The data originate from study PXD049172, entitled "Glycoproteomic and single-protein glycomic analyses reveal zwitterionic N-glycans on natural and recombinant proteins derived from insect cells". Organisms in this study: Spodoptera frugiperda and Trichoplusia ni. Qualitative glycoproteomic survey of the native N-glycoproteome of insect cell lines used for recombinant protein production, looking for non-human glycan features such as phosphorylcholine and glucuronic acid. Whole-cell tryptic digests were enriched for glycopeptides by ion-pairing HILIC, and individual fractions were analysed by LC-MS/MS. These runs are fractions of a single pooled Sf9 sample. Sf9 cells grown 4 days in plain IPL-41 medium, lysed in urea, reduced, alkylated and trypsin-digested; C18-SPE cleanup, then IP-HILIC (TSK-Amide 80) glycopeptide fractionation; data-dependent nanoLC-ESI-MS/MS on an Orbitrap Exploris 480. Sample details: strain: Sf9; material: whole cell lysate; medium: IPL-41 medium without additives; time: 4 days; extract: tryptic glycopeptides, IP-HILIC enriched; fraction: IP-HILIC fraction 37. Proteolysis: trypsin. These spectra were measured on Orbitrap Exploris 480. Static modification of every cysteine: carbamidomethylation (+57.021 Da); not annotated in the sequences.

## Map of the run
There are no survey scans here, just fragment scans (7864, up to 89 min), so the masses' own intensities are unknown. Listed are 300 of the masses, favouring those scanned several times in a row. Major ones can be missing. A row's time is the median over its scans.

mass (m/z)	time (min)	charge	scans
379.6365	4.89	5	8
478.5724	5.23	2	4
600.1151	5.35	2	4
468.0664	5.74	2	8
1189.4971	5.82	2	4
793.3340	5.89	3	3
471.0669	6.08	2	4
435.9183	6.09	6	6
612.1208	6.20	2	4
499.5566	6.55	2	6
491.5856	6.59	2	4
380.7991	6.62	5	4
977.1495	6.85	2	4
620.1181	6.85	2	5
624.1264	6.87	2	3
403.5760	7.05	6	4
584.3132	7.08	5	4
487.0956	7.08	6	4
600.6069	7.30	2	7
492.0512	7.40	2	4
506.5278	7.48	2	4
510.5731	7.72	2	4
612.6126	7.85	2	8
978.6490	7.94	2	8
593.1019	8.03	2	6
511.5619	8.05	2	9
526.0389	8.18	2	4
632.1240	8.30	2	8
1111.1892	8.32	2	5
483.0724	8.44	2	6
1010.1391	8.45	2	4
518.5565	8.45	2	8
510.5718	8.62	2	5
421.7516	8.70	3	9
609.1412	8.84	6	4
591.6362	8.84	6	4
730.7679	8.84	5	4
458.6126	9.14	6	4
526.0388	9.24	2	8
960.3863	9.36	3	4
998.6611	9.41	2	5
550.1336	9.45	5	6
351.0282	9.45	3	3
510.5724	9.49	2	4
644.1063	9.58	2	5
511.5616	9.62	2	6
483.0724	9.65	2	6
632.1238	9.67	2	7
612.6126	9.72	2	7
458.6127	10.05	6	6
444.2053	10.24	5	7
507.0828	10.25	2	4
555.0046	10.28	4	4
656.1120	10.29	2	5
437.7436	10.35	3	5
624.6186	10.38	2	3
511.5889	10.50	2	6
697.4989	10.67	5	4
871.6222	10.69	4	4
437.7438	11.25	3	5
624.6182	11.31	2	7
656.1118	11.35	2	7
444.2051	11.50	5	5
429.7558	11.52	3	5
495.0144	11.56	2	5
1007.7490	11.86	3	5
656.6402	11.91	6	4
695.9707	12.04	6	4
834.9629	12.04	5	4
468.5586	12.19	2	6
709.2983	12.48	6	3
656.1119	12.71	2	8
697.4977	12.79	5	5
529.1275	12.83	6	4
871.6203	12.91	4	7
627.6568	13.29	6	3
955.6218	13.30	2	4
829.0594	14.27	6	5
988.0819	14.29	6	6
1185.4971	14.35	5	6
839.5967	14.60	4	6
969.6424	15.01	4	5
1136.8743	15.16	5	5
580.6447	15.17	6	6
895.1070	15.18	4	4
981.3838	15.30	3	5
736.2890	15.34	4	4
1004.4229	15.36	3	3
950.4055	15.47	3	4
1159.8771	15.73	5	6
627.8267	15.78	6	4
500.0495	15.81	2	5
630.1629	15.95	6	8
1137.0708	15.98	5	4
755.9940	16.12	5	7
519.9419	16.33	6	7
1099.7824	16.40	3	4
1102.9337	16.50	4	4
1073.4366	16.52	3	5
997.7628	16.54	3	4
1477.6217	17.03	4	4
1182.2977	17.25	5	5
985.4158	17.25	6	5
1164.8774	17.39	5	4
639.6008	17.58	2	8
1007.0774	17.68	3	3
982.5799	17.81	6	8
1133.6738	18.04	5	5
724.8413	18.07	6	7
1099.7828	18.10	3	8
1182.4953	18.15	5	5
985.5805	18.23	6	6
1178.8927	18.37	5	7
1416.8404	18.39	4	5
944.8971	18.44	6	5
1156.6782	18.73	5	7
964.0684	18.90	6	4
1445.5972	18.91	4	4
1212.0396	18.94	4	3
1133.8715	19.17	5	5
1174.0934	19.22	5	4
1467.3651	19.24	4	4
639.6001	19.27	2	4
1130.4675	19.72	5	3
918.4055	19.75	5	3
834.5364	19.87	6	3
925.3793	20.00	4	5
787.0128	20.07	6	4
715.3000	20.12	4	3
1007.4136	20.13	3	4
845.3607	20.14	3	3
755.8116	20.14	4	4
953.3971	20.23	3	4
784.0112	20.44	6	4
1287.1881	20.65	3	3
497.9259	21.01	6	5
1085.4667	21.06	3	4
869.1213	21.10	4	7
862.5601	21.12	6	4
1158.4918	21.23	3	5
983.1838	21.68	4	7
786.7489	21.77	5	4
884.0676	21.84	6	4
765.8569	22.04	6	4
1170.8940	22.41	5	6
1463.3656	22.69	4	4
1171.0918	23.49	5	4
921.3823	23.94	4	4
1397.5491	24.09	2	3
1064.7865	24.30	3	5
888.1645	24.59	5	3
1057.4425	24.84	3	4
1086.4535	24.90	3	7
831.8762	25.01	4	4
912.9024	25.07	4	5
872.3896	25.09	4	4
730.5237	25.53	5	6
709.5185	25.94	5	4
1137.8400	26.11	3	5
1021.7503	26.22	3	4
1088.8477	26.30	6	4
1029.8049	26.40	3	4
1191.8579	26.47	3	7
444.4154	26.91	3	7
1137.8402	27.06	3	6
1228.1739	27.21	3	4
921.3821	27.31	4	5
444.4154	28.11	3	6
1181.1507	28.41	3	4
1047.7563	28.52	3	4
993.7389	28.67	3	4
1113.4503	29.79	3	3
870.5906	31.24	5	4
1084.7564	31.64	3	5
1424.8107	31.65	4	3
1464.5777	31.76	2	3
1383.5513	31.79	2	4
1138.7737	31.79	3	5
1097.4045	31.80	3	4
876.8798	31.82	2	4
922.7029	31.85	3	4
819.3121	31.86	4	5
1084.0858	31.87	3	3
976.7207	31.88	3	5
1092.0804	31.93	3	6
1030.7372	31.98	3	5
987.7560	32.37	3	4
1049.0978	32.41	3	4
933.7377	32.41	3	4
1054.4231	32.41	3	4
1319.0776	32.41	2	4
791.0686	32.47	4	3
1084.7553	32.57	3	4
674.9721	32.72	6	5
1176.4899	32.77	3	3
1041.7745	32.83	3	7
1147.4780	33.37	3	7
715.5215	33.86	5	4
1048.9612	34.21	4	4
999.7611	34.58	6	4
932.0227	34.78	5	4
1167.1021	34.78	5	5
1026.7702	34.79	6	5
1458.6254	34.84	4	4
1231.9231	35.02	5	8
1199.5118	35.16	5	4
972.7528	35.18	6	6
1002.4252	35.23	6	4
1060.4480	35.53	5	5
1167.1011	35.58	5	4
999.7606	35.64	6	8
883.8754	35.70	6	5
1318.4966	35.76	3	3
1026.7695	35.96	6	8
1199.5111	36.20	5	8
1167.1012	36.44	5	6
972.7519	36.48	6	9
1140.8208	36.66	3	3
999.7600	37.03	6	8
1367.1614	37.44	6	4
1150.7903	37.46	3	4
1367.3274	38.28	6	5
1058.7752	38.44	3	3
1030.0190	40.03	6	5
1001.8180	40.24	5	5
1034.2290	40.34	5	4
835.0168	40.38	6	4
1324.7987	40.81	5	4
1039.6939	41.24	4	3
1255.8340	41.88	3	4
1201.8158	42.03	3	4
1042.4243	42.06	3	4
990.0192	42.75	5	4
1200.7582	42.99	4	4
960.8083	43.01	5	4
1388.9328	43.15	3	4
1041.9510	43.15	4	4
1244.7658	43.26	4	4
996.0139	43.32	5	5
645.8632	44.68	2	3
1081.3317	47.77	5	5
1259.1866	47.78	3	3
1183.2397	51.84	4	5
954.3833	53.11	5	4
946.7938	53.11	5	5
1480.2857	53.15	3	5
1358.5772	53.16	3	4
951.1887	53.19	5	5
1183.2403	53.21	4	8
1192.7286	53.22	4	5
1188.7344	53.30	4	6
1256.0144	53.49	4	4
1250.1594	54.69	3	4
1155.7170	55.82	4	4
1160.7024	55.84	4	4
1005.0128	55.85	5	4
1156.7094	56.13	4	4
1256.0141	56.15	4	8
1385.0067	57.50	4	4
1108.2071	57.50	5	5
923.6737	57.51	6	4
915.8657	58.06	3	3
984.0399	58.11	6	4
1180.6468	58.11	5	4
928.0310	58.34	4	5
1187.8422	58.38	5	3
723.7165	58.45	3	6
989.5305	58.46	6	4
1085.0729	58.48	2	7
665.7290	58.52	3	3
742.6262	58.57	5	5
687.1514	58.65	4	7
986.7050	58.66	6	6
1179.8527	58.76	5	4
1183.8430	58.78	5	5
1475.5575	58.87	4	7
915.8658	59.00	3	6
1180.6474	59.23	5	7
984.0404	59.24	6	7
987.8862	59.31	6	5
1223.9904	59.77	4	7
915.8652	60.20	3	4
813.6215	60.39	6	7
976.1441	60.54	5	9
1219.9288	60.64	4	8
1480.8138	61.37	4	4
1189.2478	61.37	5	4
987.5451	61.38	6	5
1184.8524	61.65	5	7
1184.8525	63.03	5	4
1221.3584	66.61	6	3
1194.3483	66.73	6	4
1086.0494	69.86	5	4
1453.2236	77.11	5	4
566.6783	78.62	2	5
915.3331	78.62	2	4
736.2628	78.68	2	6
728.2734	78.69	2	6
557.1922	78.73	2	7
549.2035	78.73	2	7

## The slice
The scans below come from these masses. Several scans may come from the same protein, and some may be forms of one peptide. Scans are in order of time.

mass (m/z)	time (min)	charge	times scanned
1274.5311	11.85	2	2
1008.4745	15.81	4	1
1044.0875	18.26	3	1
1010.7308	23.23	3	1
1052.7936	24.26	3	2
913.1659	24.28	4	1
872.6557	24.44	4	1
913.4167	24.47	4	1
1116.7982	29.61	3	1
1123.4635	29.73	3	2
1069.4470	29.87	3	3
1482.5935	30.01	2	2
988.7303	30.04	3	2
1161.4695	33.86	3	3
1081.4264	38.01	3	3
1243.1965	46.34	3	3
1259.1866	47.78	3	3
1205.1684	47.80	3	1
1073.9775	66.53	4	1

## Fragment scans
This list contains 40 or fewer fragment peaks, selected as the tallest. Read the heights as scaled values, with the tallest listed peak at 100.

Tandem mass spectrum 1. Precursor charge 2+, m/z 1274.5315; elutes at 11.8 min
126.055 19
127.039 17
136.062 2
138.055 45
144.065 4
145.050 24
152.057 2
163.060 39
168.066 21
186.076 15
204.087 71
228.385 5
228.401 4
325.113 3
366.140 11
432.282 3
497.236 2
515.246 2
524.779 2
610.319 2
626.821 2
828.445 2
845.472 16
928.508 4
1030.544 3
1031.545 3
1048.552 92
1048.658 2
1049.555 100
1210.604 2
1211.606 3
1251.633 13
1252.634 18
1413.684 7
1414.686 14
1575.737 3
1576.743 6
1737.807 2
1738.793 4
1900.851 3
Fragment matches: HexNAc fragment (138.055), HexNAc fragment (144.065), HexNAc-2H2O (168.066), HexNAc-H2O (186.076), HexNAc (204.087), HexHexNAc (366.140), y4 (432.282), b5-18 (497.236), b5 (515.246), Y1(2+) (524.779), b6-18 (610.319), Y0 (845.472), Y1 (1048.552), Y1 iso1 (1049.555), Y2 (1251.633), Y2 iso1 (1252.634), Y3 (1413.684), Y4 (1575.737), Y5 (1737.807)
Peptide call: AIN[Glycan:HexNAc2Hex8]DTIAK (90%)

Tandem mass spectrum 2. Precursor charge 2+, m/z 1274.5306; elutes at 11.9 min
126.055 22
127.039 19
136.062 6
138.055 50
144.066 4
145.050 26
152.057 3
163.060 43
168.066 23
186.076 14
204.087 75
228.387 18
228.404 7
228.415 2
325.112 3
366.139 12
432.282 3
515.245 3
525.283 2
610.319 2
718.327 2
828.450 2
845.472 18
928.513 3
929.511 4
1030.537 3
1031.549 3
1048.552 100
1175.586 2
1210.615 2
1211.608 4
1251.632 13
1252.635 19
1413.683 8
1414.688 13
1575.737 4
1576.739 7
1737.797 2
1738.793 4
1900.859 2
Fragment matches: HexNAc fragment (138.055), HexNAc fragment (144.066), HexNAc-2H2O (168.066), HexNAc-H2O (186.076), HexNAc (204.087), HexHexNAc (366.139), y4 (432.282), b5 (515.245), b6-18 (610.319), Y0 (845.472), Y1 (1048.552), Y2 (1251.632), Y2 iso1 (1252.635), Y3 (1413.683), Y3 iso1 (1414.688), Y4 (1575.737), Y4 iso1 (1576.739), Y5 (1737.797), Y5 iso1 (1738.793)
Peptide call: AIN[Glycan:HexNAc2Hex8]DTIAK (90%)

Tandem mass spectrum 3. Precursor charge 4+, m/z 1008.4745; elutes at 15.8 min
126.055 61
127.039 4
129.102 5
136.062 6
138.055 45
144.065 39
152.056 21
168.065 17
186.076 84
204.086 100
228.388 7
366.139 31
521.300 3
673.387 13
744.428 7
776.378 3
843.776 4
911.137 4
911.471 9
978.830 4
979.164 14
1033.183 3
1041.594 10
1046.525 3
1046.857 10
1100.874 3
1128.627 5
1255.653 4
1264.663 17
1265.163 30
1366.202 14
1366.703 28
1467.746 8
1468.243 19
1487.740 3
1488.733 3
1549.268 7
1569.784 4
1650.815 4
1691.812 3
Fragment matches: no ion series assigned
Peptide call: not identified

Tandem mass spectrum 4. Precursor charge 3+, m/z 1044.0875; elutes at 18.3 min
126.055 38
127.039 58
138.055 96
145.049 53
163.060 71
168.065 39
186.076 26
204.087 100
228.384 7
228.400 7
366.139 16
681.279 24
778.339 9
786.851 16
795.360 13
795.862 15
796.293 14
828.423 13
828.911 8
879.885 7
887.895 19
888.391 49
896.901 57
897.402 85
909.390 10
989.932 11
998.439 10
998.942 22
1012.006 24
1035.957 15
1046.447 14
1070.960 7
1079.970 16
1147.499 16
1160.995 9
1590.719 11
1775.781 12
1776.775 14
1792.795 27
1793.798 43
Fragment matches: HexNAc fragment (138.055), HexNAc-2H2O (168.065), HexNAc-H2O (186.076), HexNAc (204.087), HexHexNAc (366.139), y6 (681.279), Y0(2+) (795.360), Y0(2+) iso1 (795.862), Y1(2+) (896.901), Y1(2+) iso1 (897.402), y8 (909.390), Y2(2+) (998.439), Y2(2+) iso1 (998.942), y9 (1046.447), y10 (1147.499), Y1 (1792.795), Y1 iso1 (1793.798)
Peptide call: QTN[Glycan:HexNAc2Hex7]VTHIDGMSCAR (90%)

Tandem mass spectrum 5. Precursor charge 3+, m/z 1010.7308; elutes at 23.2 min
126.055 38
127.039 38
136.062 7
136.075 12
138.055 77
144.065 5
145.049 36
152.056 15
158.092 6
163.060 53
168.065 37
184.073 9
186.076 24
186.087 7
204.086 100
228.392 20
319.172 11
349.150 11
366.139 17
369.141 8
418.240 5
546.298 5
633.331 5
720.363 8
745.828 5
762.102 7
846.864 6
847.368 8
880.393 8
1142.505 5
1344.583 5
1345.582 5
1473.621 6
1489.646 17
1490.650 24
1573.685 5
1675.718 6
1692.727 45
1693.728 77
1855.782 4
Fragment matches: imm. Y (136.075), HexNAc fragment (138.055), HexNAc fragment (144.065), a2 (158.092), HexNAc-2H2O (168.065), HexNAc-H2O (186.076), b2 (186.087), HexNAc (204.086), y3 (319.172), b3 (349.150), HexHexNAc (366.139), y4 (418.240), y6 (546.298), y7 (633.331), y8 (720.363), Y1(2+) (846.864), Y1(2+) iso1 (847.368), y9 (880.393), Y0 (1489.646), Y0 iso1 (1490.650), Y1 (1692.727), Y1 iso1 (1693.728)
Peptide call: NAYFN[Glycan:HexNAc2Hex7]CSSGAVGSR (90%)

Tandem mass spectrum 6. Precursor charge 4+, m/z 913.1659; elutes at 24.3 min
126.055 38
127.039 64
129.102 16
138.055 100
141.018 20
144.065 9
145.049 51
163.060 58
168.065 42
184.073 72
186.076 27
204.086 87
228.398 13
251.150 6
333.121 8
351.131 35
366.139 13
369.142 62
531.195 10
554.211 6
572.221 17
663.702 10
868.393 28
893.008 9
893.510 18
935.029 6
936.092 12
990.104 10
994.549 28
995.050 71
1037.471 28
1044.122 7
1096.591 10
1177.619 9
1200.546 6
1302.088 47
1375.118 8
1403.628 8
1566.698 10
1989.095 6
Fragment matches: no ion series assigned
Peptide call: none found

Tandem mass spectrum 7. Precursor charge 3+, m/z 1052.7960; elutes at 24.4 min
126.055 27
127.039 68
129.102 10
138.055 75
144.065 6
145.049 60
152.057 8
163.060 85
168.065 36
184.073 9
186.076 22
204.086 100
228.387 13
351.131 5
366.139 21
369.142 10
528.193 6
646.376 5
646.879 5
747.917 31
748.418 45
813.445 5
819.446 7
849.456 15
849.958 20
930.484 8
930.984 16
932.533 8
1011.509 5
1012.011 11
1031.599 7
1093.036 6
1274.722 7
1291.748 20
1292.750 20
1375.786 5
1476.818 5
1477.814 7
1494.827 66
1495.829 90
Fragment matches: y1-18 (129.102), HexNAc fragment (138.055), HexNAc fragment (144.065), HexNAc-2H2O (168.065), HexNAc-H2O (186.076), HexNAc (204.086), HexHexNAc (366.139), Hex2HexNAc (528.193), Y0(2+) (646.376), Y0(2+) iso1 (646.879), Y1(2+) (747.917), Y1(2+) iso1 (748.418), b8 (819.446), Y2(2+) (849.456), Y2(2+) iso1 (849.958), Y3(2+) (930.484), Y3(2+) iso1 (930.984), b9 (932.533), Y4(2+) (1011.509), Y4(2+) iso1 (1012.011), b10 (1031.599), Y0 (1291.748), Y0 iso1 (1292.750), Y1 (1494.827), Y1 iso1 (1495.829)
Peptide call: INGQIGVHIVN[Glycan:HexNAc2Hex9]K (90%)

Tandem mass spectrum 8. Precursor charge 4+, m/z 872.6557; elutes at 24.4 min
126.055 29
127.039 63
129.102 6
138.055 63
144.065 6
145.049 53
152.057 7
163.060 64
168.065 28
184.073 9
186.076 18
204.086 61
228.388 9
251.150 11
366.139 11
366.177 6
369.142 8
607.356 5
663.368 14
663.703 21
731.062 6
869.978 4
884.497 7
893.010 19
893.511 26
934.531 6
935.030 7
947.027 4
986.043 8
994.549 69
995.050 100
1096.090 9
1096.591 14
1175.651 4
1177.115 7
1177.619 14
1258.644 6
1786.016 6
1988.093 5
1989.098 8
Fragment matches: y1-18 (129.102), HexNAc fragment (138.055), HexNAc fragment (144.065), HexNAc-2H2O (168.065), HexNAc-H2O (186.076), HexNAc (204.086), b2 (251.150), HexHexNAc (366.139), b3 (366.177), b5 (607.356), Y1(3+) (663.368), Y1(3+) iso1 (663.703), Y2(3+) (731.062), Y0(2+) (893.010), Y0(2+) iso1 (893.511), Y1(2+) (994.549), Y1(2+) iso1 (995.050), Y2(2+) (1096.090), Y2(2+) iso1 (1096.591), b11 (1175.651), Y3(2+) (1177.115), Y3(2+) iso1 (1177.619), Y1 (1988.093), Y1 iso1 (1989.098)
Peptide call: LHDKINGQIGVHIVN[Glycan:HexNAc2Hex8]K (90%)

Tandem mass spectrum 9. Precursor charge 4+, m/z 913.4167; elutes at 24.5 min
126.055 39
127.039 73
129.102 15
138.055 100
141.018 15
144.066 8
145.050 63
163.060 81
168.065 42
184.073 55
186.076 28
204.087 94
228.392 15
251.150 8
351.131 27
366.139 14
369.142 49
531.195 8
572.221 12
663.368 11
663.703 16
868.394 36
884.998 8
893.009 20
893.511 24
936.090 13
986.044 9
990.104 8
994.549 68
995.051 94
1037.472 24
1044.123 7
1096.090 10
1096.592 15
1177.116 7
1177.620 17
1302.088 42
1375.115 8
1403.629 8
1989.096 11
Fragment matches: no ion series assigned
Peptide call: unidentified

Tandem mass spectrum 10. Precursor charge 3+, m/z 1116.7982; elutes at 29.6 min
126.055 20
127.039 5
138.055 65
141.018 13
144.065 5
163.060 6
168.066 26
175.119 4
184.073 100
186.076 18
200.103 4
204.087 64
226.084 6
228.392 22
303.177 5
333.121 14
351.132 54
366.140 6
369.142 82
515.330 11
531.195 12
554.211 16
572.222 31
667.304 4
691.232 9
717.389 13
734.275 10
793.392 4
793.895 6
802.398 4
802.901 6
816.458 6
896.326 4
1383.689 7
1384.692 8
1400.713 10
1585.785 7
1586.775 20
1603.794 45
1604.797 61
Fragment matches: HexNAc fragment (138.055), HexNAc fragment (144.065), HexNAc-2H2O (168.066), y1 (175.119), HexNAc-H2O (186.076), b2 (200.103), HexNAc (204.087), y2 (303.177), HexHexNAc (366.140), y4 (515.330), b7-17 (667.304), y6 (717.389), Y1(2+) (802.398), Y1(2+) iso1 (802.901), y7 (816.458), Y0 (1400.713), Y1 (1603.794), Y1 iso1 (1604.797)
Peptide call: QAEAANVSDLVQR, glycosylated (about 1947 Da of glycan, composition uncertain), taking the precursor as the M+1 isotope peak (90%)

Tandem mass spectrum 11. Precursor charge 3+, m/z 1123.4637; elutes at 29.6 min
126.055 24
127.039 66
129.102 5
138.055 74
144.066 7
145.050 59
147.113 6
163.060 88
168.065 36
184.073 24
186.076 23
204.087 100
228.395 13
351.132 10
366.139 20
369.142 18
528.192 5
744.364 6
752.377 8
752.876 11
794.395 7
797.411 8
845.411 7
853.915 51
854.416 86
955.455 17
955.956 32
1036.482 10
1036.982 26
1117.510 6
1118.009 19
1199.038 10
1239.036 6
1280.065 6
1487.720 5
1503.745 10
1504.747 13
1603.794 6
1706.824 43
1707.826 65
Fragment matches: y1-18 (129.102), HexNAc fragment (138.055), HexNAc fragment (144.066), y1 (147.113), HexNAc-2H2O (168.065), HexNAc-H2O (186.076), HexNAc (204.087), HexHexNAc (366.139), Hex2HexNAc (528.192), Y0(2+) (752.377), Y0(2+) iso1 (752.876), b7 (794.395), y7 (797.411), Y1(2+) (853.915), Y1(2+) iso1 (854.416), Y2(2+) (955.455), Y2(2+) iso1 (955.956), Y3(2+) (1036.482), Y4(2+) (1117.510), Y0 (1503.745), Y0 iso1 (1504.747), Y1 (1706.824), Y1 iso1 (1707.826)
Peptide call: DVQHN[Glycan:HexNAc2Hex9]ISSSEFIK (90%)

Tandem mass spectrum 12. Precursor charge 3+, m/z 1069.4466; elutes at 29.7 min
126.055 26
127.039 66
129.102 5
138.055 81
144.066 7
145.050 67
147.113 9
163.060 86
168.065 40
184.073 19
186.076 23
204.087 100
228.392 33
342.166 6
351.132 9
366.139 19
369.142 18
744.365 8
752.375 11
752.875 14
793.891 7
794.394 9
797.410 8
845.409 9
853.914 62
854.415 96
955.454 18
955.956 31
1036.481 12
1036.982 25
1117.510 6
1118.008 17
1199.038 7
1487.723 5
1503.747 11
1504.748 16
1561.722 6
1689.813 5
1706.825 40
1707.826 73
Fragment matches: y1-18 (129.102), HexNAc fragment (138.055), HexNAc fragment (144.066), y1 (147.113), HexNAc-2H2O (168.065), HexNAc-H2O (186.076), HexNAc (204.087), HexHexNAc (366.139), Y0(2+) (752.375), Y0(2+) iso1 (752.875), b7 (794.394), y7 (797.410), Y1(2+) (853.914), Y1(2+) iso1 (854.415), Y2(2+) (955.454), Y2(2+) iso1 (955.956), Y3(2+) (1036.481), Y3(2+) iso1 (1036.982), Y4(2+) (1117.510), Y0 (1503.747), Y0 iso1 (1504.748), Y1 (1706.825), Y1 iso1 (1707.826)
Peptide call: DVQHN[Glycan:HexNAc2Hex8]ISSSEFIK (90%)

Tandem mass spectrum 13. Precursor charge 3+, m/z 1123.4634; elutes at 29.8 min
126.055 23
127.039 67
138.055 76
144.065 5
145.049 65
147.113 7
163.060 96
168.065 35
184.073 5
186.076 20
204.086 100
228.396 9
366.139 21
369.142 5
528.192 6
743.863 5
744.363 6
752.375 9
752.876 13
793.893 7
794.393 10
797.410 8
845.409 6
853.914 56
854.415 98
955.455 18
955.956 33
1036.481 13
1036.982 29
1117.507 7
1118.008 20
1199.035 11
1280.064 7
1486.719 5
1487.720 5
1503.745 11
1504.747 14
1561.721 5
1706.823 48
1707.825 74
Fragment matches: HexNAc fragment (138.055), HexNAc fragment (144.065), y1 (147.113), HexNAc-2H2O (168.065), HexNAc-H2O (186.076), HexNAc (204.086), HexHexNAc (366.139), Hex2HexNAc (528.192), Y0(2+) (752.375), Y0(2+) iso1 (752.876), b7 (794.393), y7 (797.410), Y1(2+) (853.914), Y1(2+) iso1 (854.415), Y2(2+) (955.455), Y2(2+) iso1 (955.956), Y3(2+) (1036.481), Y3(2+) iso1 (1036.982), Y4(2+) (1117.507), Y0 (1503.745), Y0 iso1 (1504.747), Y1 (1706.823), Y1 iso1 (1707.825)
Peptide call: DVQHN[Glycan:HexNAc2Hex9]ISSSEFIK (90%)

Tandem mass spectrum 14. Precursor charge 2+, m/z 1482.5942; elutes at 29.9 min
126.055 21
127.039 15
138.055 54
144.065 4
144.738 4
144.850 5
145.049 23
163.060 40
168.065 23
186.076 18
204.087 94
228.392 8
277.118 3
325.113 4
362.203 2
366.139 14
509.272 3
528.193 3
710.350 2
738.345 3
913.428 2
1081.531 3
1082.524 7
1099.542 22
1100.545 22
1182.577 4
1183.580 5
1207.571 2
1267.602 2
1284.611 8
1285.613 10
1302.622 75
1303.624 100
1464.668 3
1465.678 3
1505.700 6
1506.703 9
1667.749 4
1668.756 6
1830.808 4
Fragment matches: HexNAc fragment (138.055), HexNAc fragment (144.065), HexNAc-2H2O (168.065), HexNAc-H2O (186.076), HexNAc (204.087), b2 (277.118), y3 (362.203), HexHexNAc (366.139), y4 (509.272), Hex2HexNAc (528.193), y6 (710.350), b6 (738.345), Y0 (1099.542), Y0 iso1 (1100.545), Y1 (1302.622), Y1 iso1 (1303.624), Y2 (1505.700), Y2 iso1 (1506.703), Y3 (1667.749), Y3 iso1 (1668.756)
Peptide call: EFISN[Glycan:HexNAc2Hex9]FTNK (90%)

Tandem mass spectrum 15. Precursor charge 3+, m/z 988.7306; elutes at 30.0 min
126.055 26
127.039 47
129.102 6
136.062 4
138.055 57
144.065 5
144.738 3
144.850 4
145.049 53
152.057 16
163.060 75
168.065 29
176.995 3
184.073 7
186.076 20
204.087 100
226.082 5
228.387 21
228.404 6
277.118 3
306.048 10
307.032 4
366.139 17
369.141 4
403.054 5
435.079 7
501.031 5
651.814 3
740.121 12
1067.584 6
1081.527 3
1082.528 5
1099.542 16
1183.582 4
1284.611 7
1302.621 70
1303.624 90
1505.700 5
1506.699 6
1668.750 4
Fragment matches: no ion series assigned
Peptide call: unidentified

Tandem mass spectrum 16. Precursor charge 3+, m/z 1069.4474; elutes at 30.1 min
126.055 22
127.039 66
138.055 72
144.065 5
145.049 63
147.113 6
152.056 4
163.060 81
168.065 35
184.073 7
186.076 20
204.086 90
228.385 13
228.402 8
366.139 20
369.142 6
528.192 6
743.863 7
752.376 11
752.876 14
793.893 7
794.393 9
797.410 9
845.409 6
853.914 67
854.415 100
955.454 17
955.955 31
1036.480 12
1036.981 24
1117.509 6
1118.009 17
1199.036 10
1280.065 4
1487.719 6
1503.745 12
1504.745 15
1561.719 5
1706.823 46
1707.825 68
Fragment matches: HexNAc fragment (138.055), HexNAc fragment (144.065), y1 (147.113), HexNAc-2H2O (168.065), HexNAc-H2O (186.076), HexNAc (204.086), HexHexNAc (366.139), Hex2HexNAc (528.192), Y0(2+) (752.376), Y0(2+) iso1 (752.876), b7 (794.393), y7 (797.410), Y1(2+) (853.914), Y1(2+) iso1 (854.415), Y2(2+) (955.454), Y2(2+) iso1 (955.955), Y3(2+) (1036.480), Y3(2+) iso1 (1036.981), Y4(2+) (1117.509), Y0 (1503.745), Y0 iso1 (1504.745), Y1 (1706.823), Y1 iso1 (1707.825)
Peptide call: DVQHN[Glycan:HexNAc2Hex8]ISSSEFIK (90%)

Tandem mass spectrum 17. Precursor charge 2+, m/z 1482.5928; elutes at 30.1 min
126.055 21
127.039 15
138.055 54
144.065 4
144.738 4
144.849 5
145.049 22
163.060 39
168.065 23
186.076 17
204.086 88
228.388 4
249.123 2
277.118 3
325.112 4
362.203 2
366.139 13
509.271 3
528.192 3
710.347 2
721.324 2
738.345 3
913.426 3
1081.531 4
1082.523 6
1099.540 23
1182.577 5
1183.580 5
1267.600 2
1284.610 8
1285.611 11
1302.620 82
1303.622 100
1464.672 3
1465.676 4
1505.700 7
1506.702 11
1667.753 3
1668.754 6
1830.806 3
Fragment matches: HexNAc fragment (138.055), HexNAc fragment (144.065), HexNAc-2H2O (168.065), HexNAc-H2O (186.076), HexNAc (204.086), a2 (249.123), b2 (277.118), y3 (362.203), HexHexNAc (366.139), y4 (509.271), Hex2HexNAc (528.192), y6 (710.347), b6-17 (721.324), b6 (738.345), Y0 (1099.540), Y1 (1302.620), Y1 iso1 (1303.622), Y2 (1505.700), Y2 iso1 (1506.702), Y3 (1667.753), Y3 iso1 (1668.754)
Peptide call: EFISN[Glycan:HexNAc2Hex9]FTNK (90%)

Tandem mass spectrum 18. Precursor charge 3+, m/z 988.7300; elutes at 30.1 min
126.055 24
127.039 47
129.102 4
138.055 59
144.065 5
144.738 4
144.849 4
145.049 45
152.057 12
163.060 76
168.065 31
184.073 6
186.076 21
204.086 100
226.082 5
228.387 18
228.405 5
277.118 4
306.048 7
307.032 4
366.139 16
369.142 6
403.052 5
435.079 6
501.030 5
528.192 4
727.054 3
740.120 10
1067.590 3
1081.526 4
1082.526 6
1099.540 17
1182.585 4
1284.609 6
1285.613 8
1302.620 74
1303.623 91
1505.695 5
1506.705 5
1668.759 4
Fragment matches: no ion series assigned
Peptide call: unidentified

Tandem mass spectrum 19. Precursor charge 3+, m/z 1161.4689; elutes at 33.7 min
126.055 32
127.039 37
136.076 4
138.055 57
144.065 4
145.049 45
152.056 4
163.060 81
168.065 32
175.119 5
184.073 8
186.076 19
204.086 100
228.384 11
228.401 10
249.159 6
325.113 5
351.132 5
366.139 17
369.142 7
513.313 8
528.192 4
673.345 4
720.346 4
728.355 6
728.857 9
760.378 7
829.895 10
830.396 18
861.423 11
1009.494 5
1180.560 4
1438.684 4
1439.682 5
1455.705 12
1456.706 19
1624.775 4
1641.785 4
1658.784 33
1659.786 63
Fragment matches: imm. Y (136.076), HexNAc fragment (138.055), HexNAc fragment (144.065), HexNAc-2H2O (168.065), y1 (175.119), HexNAc-H2O (186.076), HexNAc (204.086), a2 (249.159), HexHexNAc (366.139), y5 (513.313), Hex2HexNAc (528.192), y6 (673.345), Y0(2+) (728.355), Y0(2+) iso1 (728.857), y7 (760.378), Y1(2+) (829.895), Y1(2+) iso1 (830.396), y8 (861.423), Y0 (1455.705), Y0 iso1 (1456.706), Y1 (1658.784), Y1 iso1 (1659.786)
Peptide call: LYGN[Glycan:HexNAc2Hex10]FTSCPAAVR (90%)

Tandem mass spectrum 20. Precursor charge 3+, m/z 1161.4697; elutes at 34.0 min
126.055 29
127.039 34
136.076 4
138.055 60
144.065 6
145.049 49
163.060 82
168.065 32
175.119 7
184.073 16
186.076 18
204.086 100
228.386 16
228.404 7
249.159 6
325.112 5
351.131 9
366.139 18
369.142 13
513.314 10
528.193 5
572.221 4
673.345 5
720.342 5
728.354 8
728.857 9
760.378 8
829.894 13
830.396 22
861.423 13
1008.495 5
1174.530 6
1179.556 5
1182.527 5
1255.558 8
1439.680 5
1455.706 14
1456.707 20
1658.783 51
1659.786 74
Fragment matches: imm. Y (136.076), HexNAc fragment (138.055), HexNAc fragment (144.065), HexNAc-2H2O (168.065), y1 (175.119), HexNAc-H2O (186.076), HexNAc (204.086), a2 (249.159), HexHexNAc (366.139), y5 (513.314), Hex2HexNAc (528.193), y6 (673.345), Y0(2+) (728.354), Y0(2+) iso1 (728.857), y7 (760.378), Y1(2+) (829.894), Y1(2+) iso1 (830.396), y8 (861.423), y9 (1008.495), y11 (1179.556), b11 (1182.527), Y0 (1455.706), Y0 iso1 (1456.707), Y1 (1658.783), Y1 iso1 (1659.786)
Peptide call: LYGN[Glycan:HexNAc2Hex10]FTSCPAAVR (90%)

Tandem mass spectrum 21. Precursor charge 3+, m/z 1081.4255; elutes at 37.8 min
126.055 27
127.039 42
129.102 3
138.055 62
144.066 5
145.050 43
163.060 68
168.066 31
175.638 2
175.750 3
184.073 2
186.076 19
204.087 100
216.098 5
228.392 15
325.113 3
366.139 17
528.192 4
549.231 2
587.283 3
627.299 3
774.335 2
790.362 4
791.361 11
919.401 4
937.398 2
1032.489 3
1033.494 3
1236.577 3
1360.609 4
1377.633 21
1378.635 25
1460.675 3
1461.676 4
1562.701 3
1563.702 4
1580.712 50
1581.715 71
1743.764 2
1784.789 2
Fragment matches: y1-18 (129.102), HexNAc fragment (138.055), HexNAc fragment (144.066), HexNAc-2H2O (168.066), HexNAc-H2O (186.076), HexNAc (204.087), b2 (216.098), HexHexNAc (366.139), Hex2HexNAc (528.192), b5 (549.231), y4 (587.283), b7-17 (774.335), b7 (791.361), b8-17 (937.398), y8 (1033.494), Y0 (1377.633), Y0 iso1 (1378.635), Y1 (1580.712), Y1 iso1 (1581.715)
Peptide call: TNEGFLEYYN[Glycan:HexNAc2Hex9]K (90%)

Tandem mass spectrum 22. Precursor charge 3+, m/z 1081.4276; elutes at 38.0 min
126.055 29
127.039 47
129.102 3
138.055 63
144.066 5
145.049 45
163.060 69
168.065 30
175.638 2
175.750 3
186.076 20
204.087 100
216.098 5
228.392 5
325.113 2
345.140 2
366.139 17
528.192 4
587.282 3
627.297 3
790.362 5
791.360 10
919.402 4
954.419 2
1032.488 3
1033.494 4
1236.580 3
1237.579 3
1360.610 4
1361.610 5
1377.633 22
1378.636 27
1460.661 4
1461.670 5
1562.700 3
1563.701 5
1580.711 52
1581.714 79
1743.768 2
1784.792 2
Fragment matches: y1-18 (129.102), HexNAc fragment (138.055), HexNAc fragment (144.066), HexNAc-2H2O (168.065), HexNAc-H2O (186.076), HexNAc (204.087), b2 (216.098), b3 (345.140), HexHexNAc (366.139), Hex2HexNAc (528.192), y4 (587.282), b7 (791.360), b8 (954.419), y8 (1033.494), Y0 (1377.633), Y0 iso1 (1378.636), Y1 (1580.711), Y1 iso1 (1581.714)
Peptide call: TNEGFLEYYN[Glycan:HexNAc2Hex9]K (90%)

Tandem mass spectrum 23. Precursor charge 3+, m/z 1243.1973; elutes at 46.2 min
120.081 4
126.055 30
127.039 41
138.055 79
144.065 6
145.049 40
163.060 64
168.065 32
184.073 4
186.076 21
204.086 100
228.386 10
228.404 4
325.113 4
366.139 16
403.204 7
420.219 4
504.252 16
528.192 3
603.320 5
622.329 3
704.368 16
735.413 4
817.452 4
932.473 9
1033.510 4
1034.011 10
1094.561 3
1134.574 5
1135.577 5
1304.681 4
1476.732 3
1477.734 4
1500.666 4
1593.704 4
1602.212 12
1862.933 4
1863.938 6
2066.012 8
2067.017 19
Fragment matches: imm. F (120.081), HexNAc fragment (138.055), HexNAc fragment (144.065), HexNAc-2H2O (168.065), HexNAc-H2O (186.076), HexNAc (204.086), HexHexNAc (366.139), y4 (403.204), y5 (504.252), Hex2HexNAc (528.192), y6 (603.320), y7 (704.368), y8 (817.452), Y1(2+) (1033.510), Y1(2+) iso1 (1034.011), Y0 (1862.933), Y0 iso1 (1863.938), Y1 (2066.012)
Peptide call: ISFNQGDGIN[Glycan:HexNAc2Hex9]ITVTGGNR (90%)

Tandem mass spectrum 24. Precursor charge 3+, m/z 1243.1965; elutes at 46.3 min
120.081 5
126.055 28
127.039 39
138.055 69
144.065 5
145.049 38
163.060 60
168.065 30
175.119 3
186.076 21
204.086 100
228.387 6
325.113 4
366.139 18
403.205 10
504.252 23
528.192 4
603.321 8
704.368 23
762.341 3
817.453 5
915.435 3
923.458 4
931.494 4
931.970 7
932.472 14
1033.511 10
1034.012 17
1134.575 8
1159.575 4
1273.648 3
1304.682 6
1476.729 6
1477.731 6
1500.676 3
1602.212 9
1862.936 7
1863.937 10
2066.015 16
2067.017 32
Fragment matches: imm. F (120.081), HexNAc fragment (138.055), HexNAc fragment (144.065), HexNAc-2H2O (168.065), y1 (175.119), HexNAc-H2O (186.076), HexNAc (204.086), HexHexNAc (366.139), y4 (403.205), y5 (504.252), Hex2HexNAc (528.192), y6 (603.321), y7 (704.368), b7 (762.341), y8 (817.453), y9 (931.494), Y0(2+) (931.970), Y0(2+) iso1 (932.472), Y1(2+) (1033.511), Y1(2+) iso1 (1034.012), b11 (1159.575), y13 (1273.648), Y0 (1862.936), Y0 iso1 (1863.937), Y1 (2066.015), Y1 iso1 (2067.017)
Peptide call: ISFNQGDGIN[Glycan:HexNAc2Hex9]ITVTGGNR (90%)

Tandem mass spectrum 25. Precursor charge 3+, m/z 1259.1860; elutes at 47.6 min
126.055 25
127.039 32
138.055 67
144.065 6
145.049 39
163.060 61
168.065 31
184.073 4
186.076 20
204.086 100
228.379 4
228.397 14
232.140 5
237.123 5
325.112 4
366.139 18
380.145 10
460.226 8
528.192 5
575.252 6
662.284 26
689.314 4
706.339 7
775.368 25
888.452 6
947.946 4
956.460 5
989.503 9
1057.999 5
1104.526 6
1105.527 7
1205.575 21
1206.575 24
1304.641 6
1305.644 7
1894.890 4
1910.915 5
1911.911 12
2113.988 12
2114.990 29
Fragment matches: HexNAc fragment (138.055), HexNAc fragment (144.065), HexNAc-2H2O (168.065), HexNAc-H2O (186.076), HexNAc (204.086), y2 (232.140), a2 (237.123), HexHexNAc (366.139), b3 (380.145), y4 (460.226), Hex2HexNAc (528.192), y5 (575.252), y6 (662.284), b6-17 (689.314), b6 (706.339), y7 (775.368), y8 (888.452), y9 (989.503), y10 (1104.526), y10 iso1 (1105.527), y11 (1205.575), y11 iso1 (1206.575), y12 (1304.641), y12 iso1 (1305.644), Y0 (1910.915), Y1 (2113.988)
Peptide call: TYDLN[Glycan:HexNAc2Hex9]VTDTIISDNNGR (90%)

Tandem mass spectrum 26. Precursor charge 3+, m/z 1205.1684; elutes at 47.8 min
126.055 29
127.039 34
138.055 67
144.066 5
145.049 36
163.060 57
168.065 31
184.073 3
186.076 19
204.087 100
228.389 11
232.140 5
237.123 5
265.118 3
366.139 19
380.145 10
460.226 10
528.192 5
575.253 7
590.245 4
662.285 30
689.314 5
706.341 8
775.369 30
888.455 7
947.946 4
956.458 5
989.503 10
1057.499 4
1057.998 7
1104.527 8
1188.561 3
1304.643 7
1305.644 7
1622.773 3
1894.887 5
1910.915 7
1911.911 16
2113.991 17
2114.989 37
Fragment matches: HexNAc fragment (138.055), HexNAc fragment (144.066), HexNAc-2H2O (168.065), HexNAc-H2O (186.076), HexNAc (204.087), y2 (232.140), a2 (237.123), b2 (265.118), HexHexNAc (366.139), b3 (380.145), y4 (460.226), Hex2HexNAc (528.192), y5 (575.253), b5-17 (590.245), y6 (662.285), b6-17 (689.314), b6 (706.341), y7 (775.369), y8 (888.455), y9 (989.503), Y1(2+) (1057.499), Y1(2+) iso1 (1057.998), y10 (1104.527), y12 (1304.643), y12 iso1 (1305.644), Y0 (1910.915), Y0 iso1 (1911.911), Y1 (2113.991), Y1 iso1 (2114.989)
Peptide call: TYDLN[Glycan:HexNAc2Hex8]VTDTIISDNNGR (90%)

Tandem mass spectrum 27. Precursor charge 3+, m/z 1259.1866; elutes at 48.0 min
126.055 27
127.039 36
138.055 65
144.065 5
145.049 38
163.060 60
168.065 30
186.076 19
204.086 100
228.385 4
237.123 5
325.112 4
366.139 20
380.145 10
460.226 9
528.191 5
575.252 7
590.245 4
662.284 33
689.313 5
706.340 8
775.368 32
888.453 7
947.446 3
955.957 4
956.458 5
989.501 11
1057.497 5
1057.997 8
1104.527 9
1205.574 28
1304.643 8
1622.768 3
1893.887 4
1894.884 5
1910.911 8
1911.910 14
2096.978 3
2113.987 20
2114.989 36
Fragment matches: HexNAc fragment (138.055), HexNAc fragment (144.065), HexNAc-2H2O (168.065), HexNAc-H2O (186.076), HexNAc (204.086), a2 (237.123), HexHexNAc (366.139), b3 (380.145), y4 (460.226), Hex2HexNAc (528.191), y5 (575.252), b5-17 (590.245), y6 (662.284), b6-17 (689.313), b6 (706.340), y7 (775.368), y8 (888.453), Y0(2+) (955.957), Y0(2+) iso1 (956.458), y9 (989.501), Y1(2+) (1057.497), Y1(2+) iso1 (1057.997), y10 (1104.527), y11 (1205.574), y12 (1304.643), Y0 (1910.911), Y0 iso1 (1911.910), Y1 (2113.987), Y1 iso1 (2114.989)
Peptide call: TYDLN[Glycan:HexNAc2Hex9]VTDTIISDNNGR (90%)

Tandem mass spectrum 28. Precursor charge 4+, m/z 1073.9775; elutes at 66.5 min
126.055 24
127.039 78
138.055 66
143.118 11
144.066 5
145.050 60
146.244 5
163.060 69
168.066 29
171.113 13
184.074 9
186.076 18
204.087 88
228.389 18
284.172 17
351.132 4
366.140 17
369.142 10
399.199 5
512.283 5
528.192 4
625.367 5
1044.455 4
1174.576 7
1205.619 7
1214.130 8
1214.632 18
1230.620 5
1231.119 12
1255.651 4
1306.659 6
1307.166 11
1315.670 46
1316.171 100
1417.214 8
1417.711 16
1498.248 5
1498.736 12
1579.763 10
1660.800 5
Fragment matches: HexNAc fragment (138.055), a2 (143.118), HexNAc fragment (144.066), HexNAc-2H2O (168.066), b2 (171.113), HexNAc-H2O (186.076), HexNAc (204.087), y2 (284.172), HexHexNAc (366.140), y3 (399.199), y4 (512.283), Hex2HexNAc (528.192), y5 (625.367), b10 (1044.455), Y0(2+) (1214.130), Y0(2+) iso1 (1214.632), Y1(2+) (1315.670), Y1(2+) iso1 (1316.171), Y2(2+) (1417.214), Y2(2+) iso1 (1417.711), Y3(2+) (1498.248)
Peptide call: VALGYGACHDLFVN[Glycan:HexNAc2Hex9]ATLLLDHK via the M+1 peak (90%)

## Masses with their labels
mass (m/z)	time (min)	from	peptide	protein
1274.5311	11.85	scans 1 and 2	AIN[Glycan:HexNAc2Hex8]DTIAK	Alpha-(1,6)-fucosyltransferase isoform X1 (A0A9R0DN98)
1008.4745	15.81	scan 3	no label	-
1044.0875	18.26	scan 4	QTN[Glycan:HexNAc2Hex7]VTHIDGMSCAR	Thioredoxin domain-containing protein 11 (A0A9R0F581)
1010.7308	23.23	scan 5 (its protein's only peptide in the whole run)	NAYFN[Glycan:HexNAc2Hex7]CSSGAVGSR	Tetraspanin (A0A2H1V2B2) (rests on one peptide)
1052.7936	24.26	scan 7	INGQIGVHIVN[Glycan:HexNAc2Hex9]K	Fucosyltransferase (A0A9R0CX09)
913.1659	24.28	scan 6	no label	-
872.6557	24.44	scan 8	LHDKINGQIGVHIVN[Glycan:HexNAc2Hex8]K	Fucosyltransferase (A0A9R0CX09)
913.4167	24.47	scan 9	no label	-
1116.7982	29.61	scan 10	QAEAANVSDLVQR, glycosylated (about 1947 Da of glycan, composition uncertain), taking the precursor as the M+1 isotope peak	Alpha-(1,6)-fucosyltransferase isoform X1 (A0A9R0DN98)
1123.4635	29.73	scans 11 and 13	DVQHN[Glycan:HexNAc2Hex9]ISSSEFIK	Protein bark beetle isoform X1 (A0A9R0EH76)
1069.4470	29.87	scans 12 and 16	DVQHN[Glycan:HexNAc2Hex8]ISSSEFIK	Protein bark beetle isoform X1 (A0A9R0EH76)
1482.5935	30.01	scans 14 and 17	EFISN[Glycan:HexNAc2Hex9]FTNK	Thioredoxin domain-containing protein 11 (A0A9R0F581)
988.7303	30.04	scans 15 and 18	no label	-
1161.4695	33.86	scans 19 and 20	LYGN[Glycan:HexNAc2Hex10]FTSCPAAVR	Protein bark beetle isoform X1 (A0A9R0EH76)
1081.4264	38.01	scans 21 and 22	TNEGFLEYYN[Glycan:HexNAc2Hex9]K	Protein bark beetle isoform X1 (A0A9R0EH76)
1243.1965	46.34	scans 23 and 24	ISFNQGDGIN[Glycan:HexNAc2Hex9]ITVTGGNR	Protein bark beetle isoform X1 (A0A9R0EH76)
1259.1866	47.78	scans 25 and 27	TYDLN[Glycan:HexNAc2Hex9]VTDTIISDNNGR	Protein bark beetle isoform X1 (A0A9R0EH76)
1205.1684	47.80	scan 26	TYDLN[Glycan:HexNAc2Hex8]VTDTIISDNNGR	Protein bark beetle isoform X1 (A0A9R0EH76)
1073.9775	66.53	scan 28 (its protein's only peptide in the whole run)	VALGYGACHDLFVN[Glycan:HexNAc2Hex9]ATLLLDHK via the M+1 peak	ADP-dependent glucokinase (A0A2H1VZG5) (rests on one peptide)

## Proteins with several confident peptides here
- Scans 1, 2 and 10: 2 peptides of Alpha-(1,6)-fucosyltransferase isoform X1 (LOC118267390, A0A9R0DN98). These scans cover residues 182-194 and 352-359 of its 590 residues.
- Scans 4, 14 and 17: 2 peptides of Thioredoxin domain-containing protein 11 (LOC118264416, A0A9R0F581). These scans cover residues 560-573 and 631-639 of its 904 residues.
- Scans 7 and 8: 2 peptides of Fucosyltransferase (LOC118264033, A0A9R0CX09). These scans cover residues 391-406 of its 451 residues.
- Scans 11, 12, 13, 16, 19, 20, 21, 22, 23, 24, 25, 26 and 27: 5 peptides of Protein bark beetle isoform X1 (LOC118265475, A0A9R0EH76). These scans cover residues 522-538, 581-598, 1868-1878, 2249-2261 and 2293-2305 of its 3035 residues.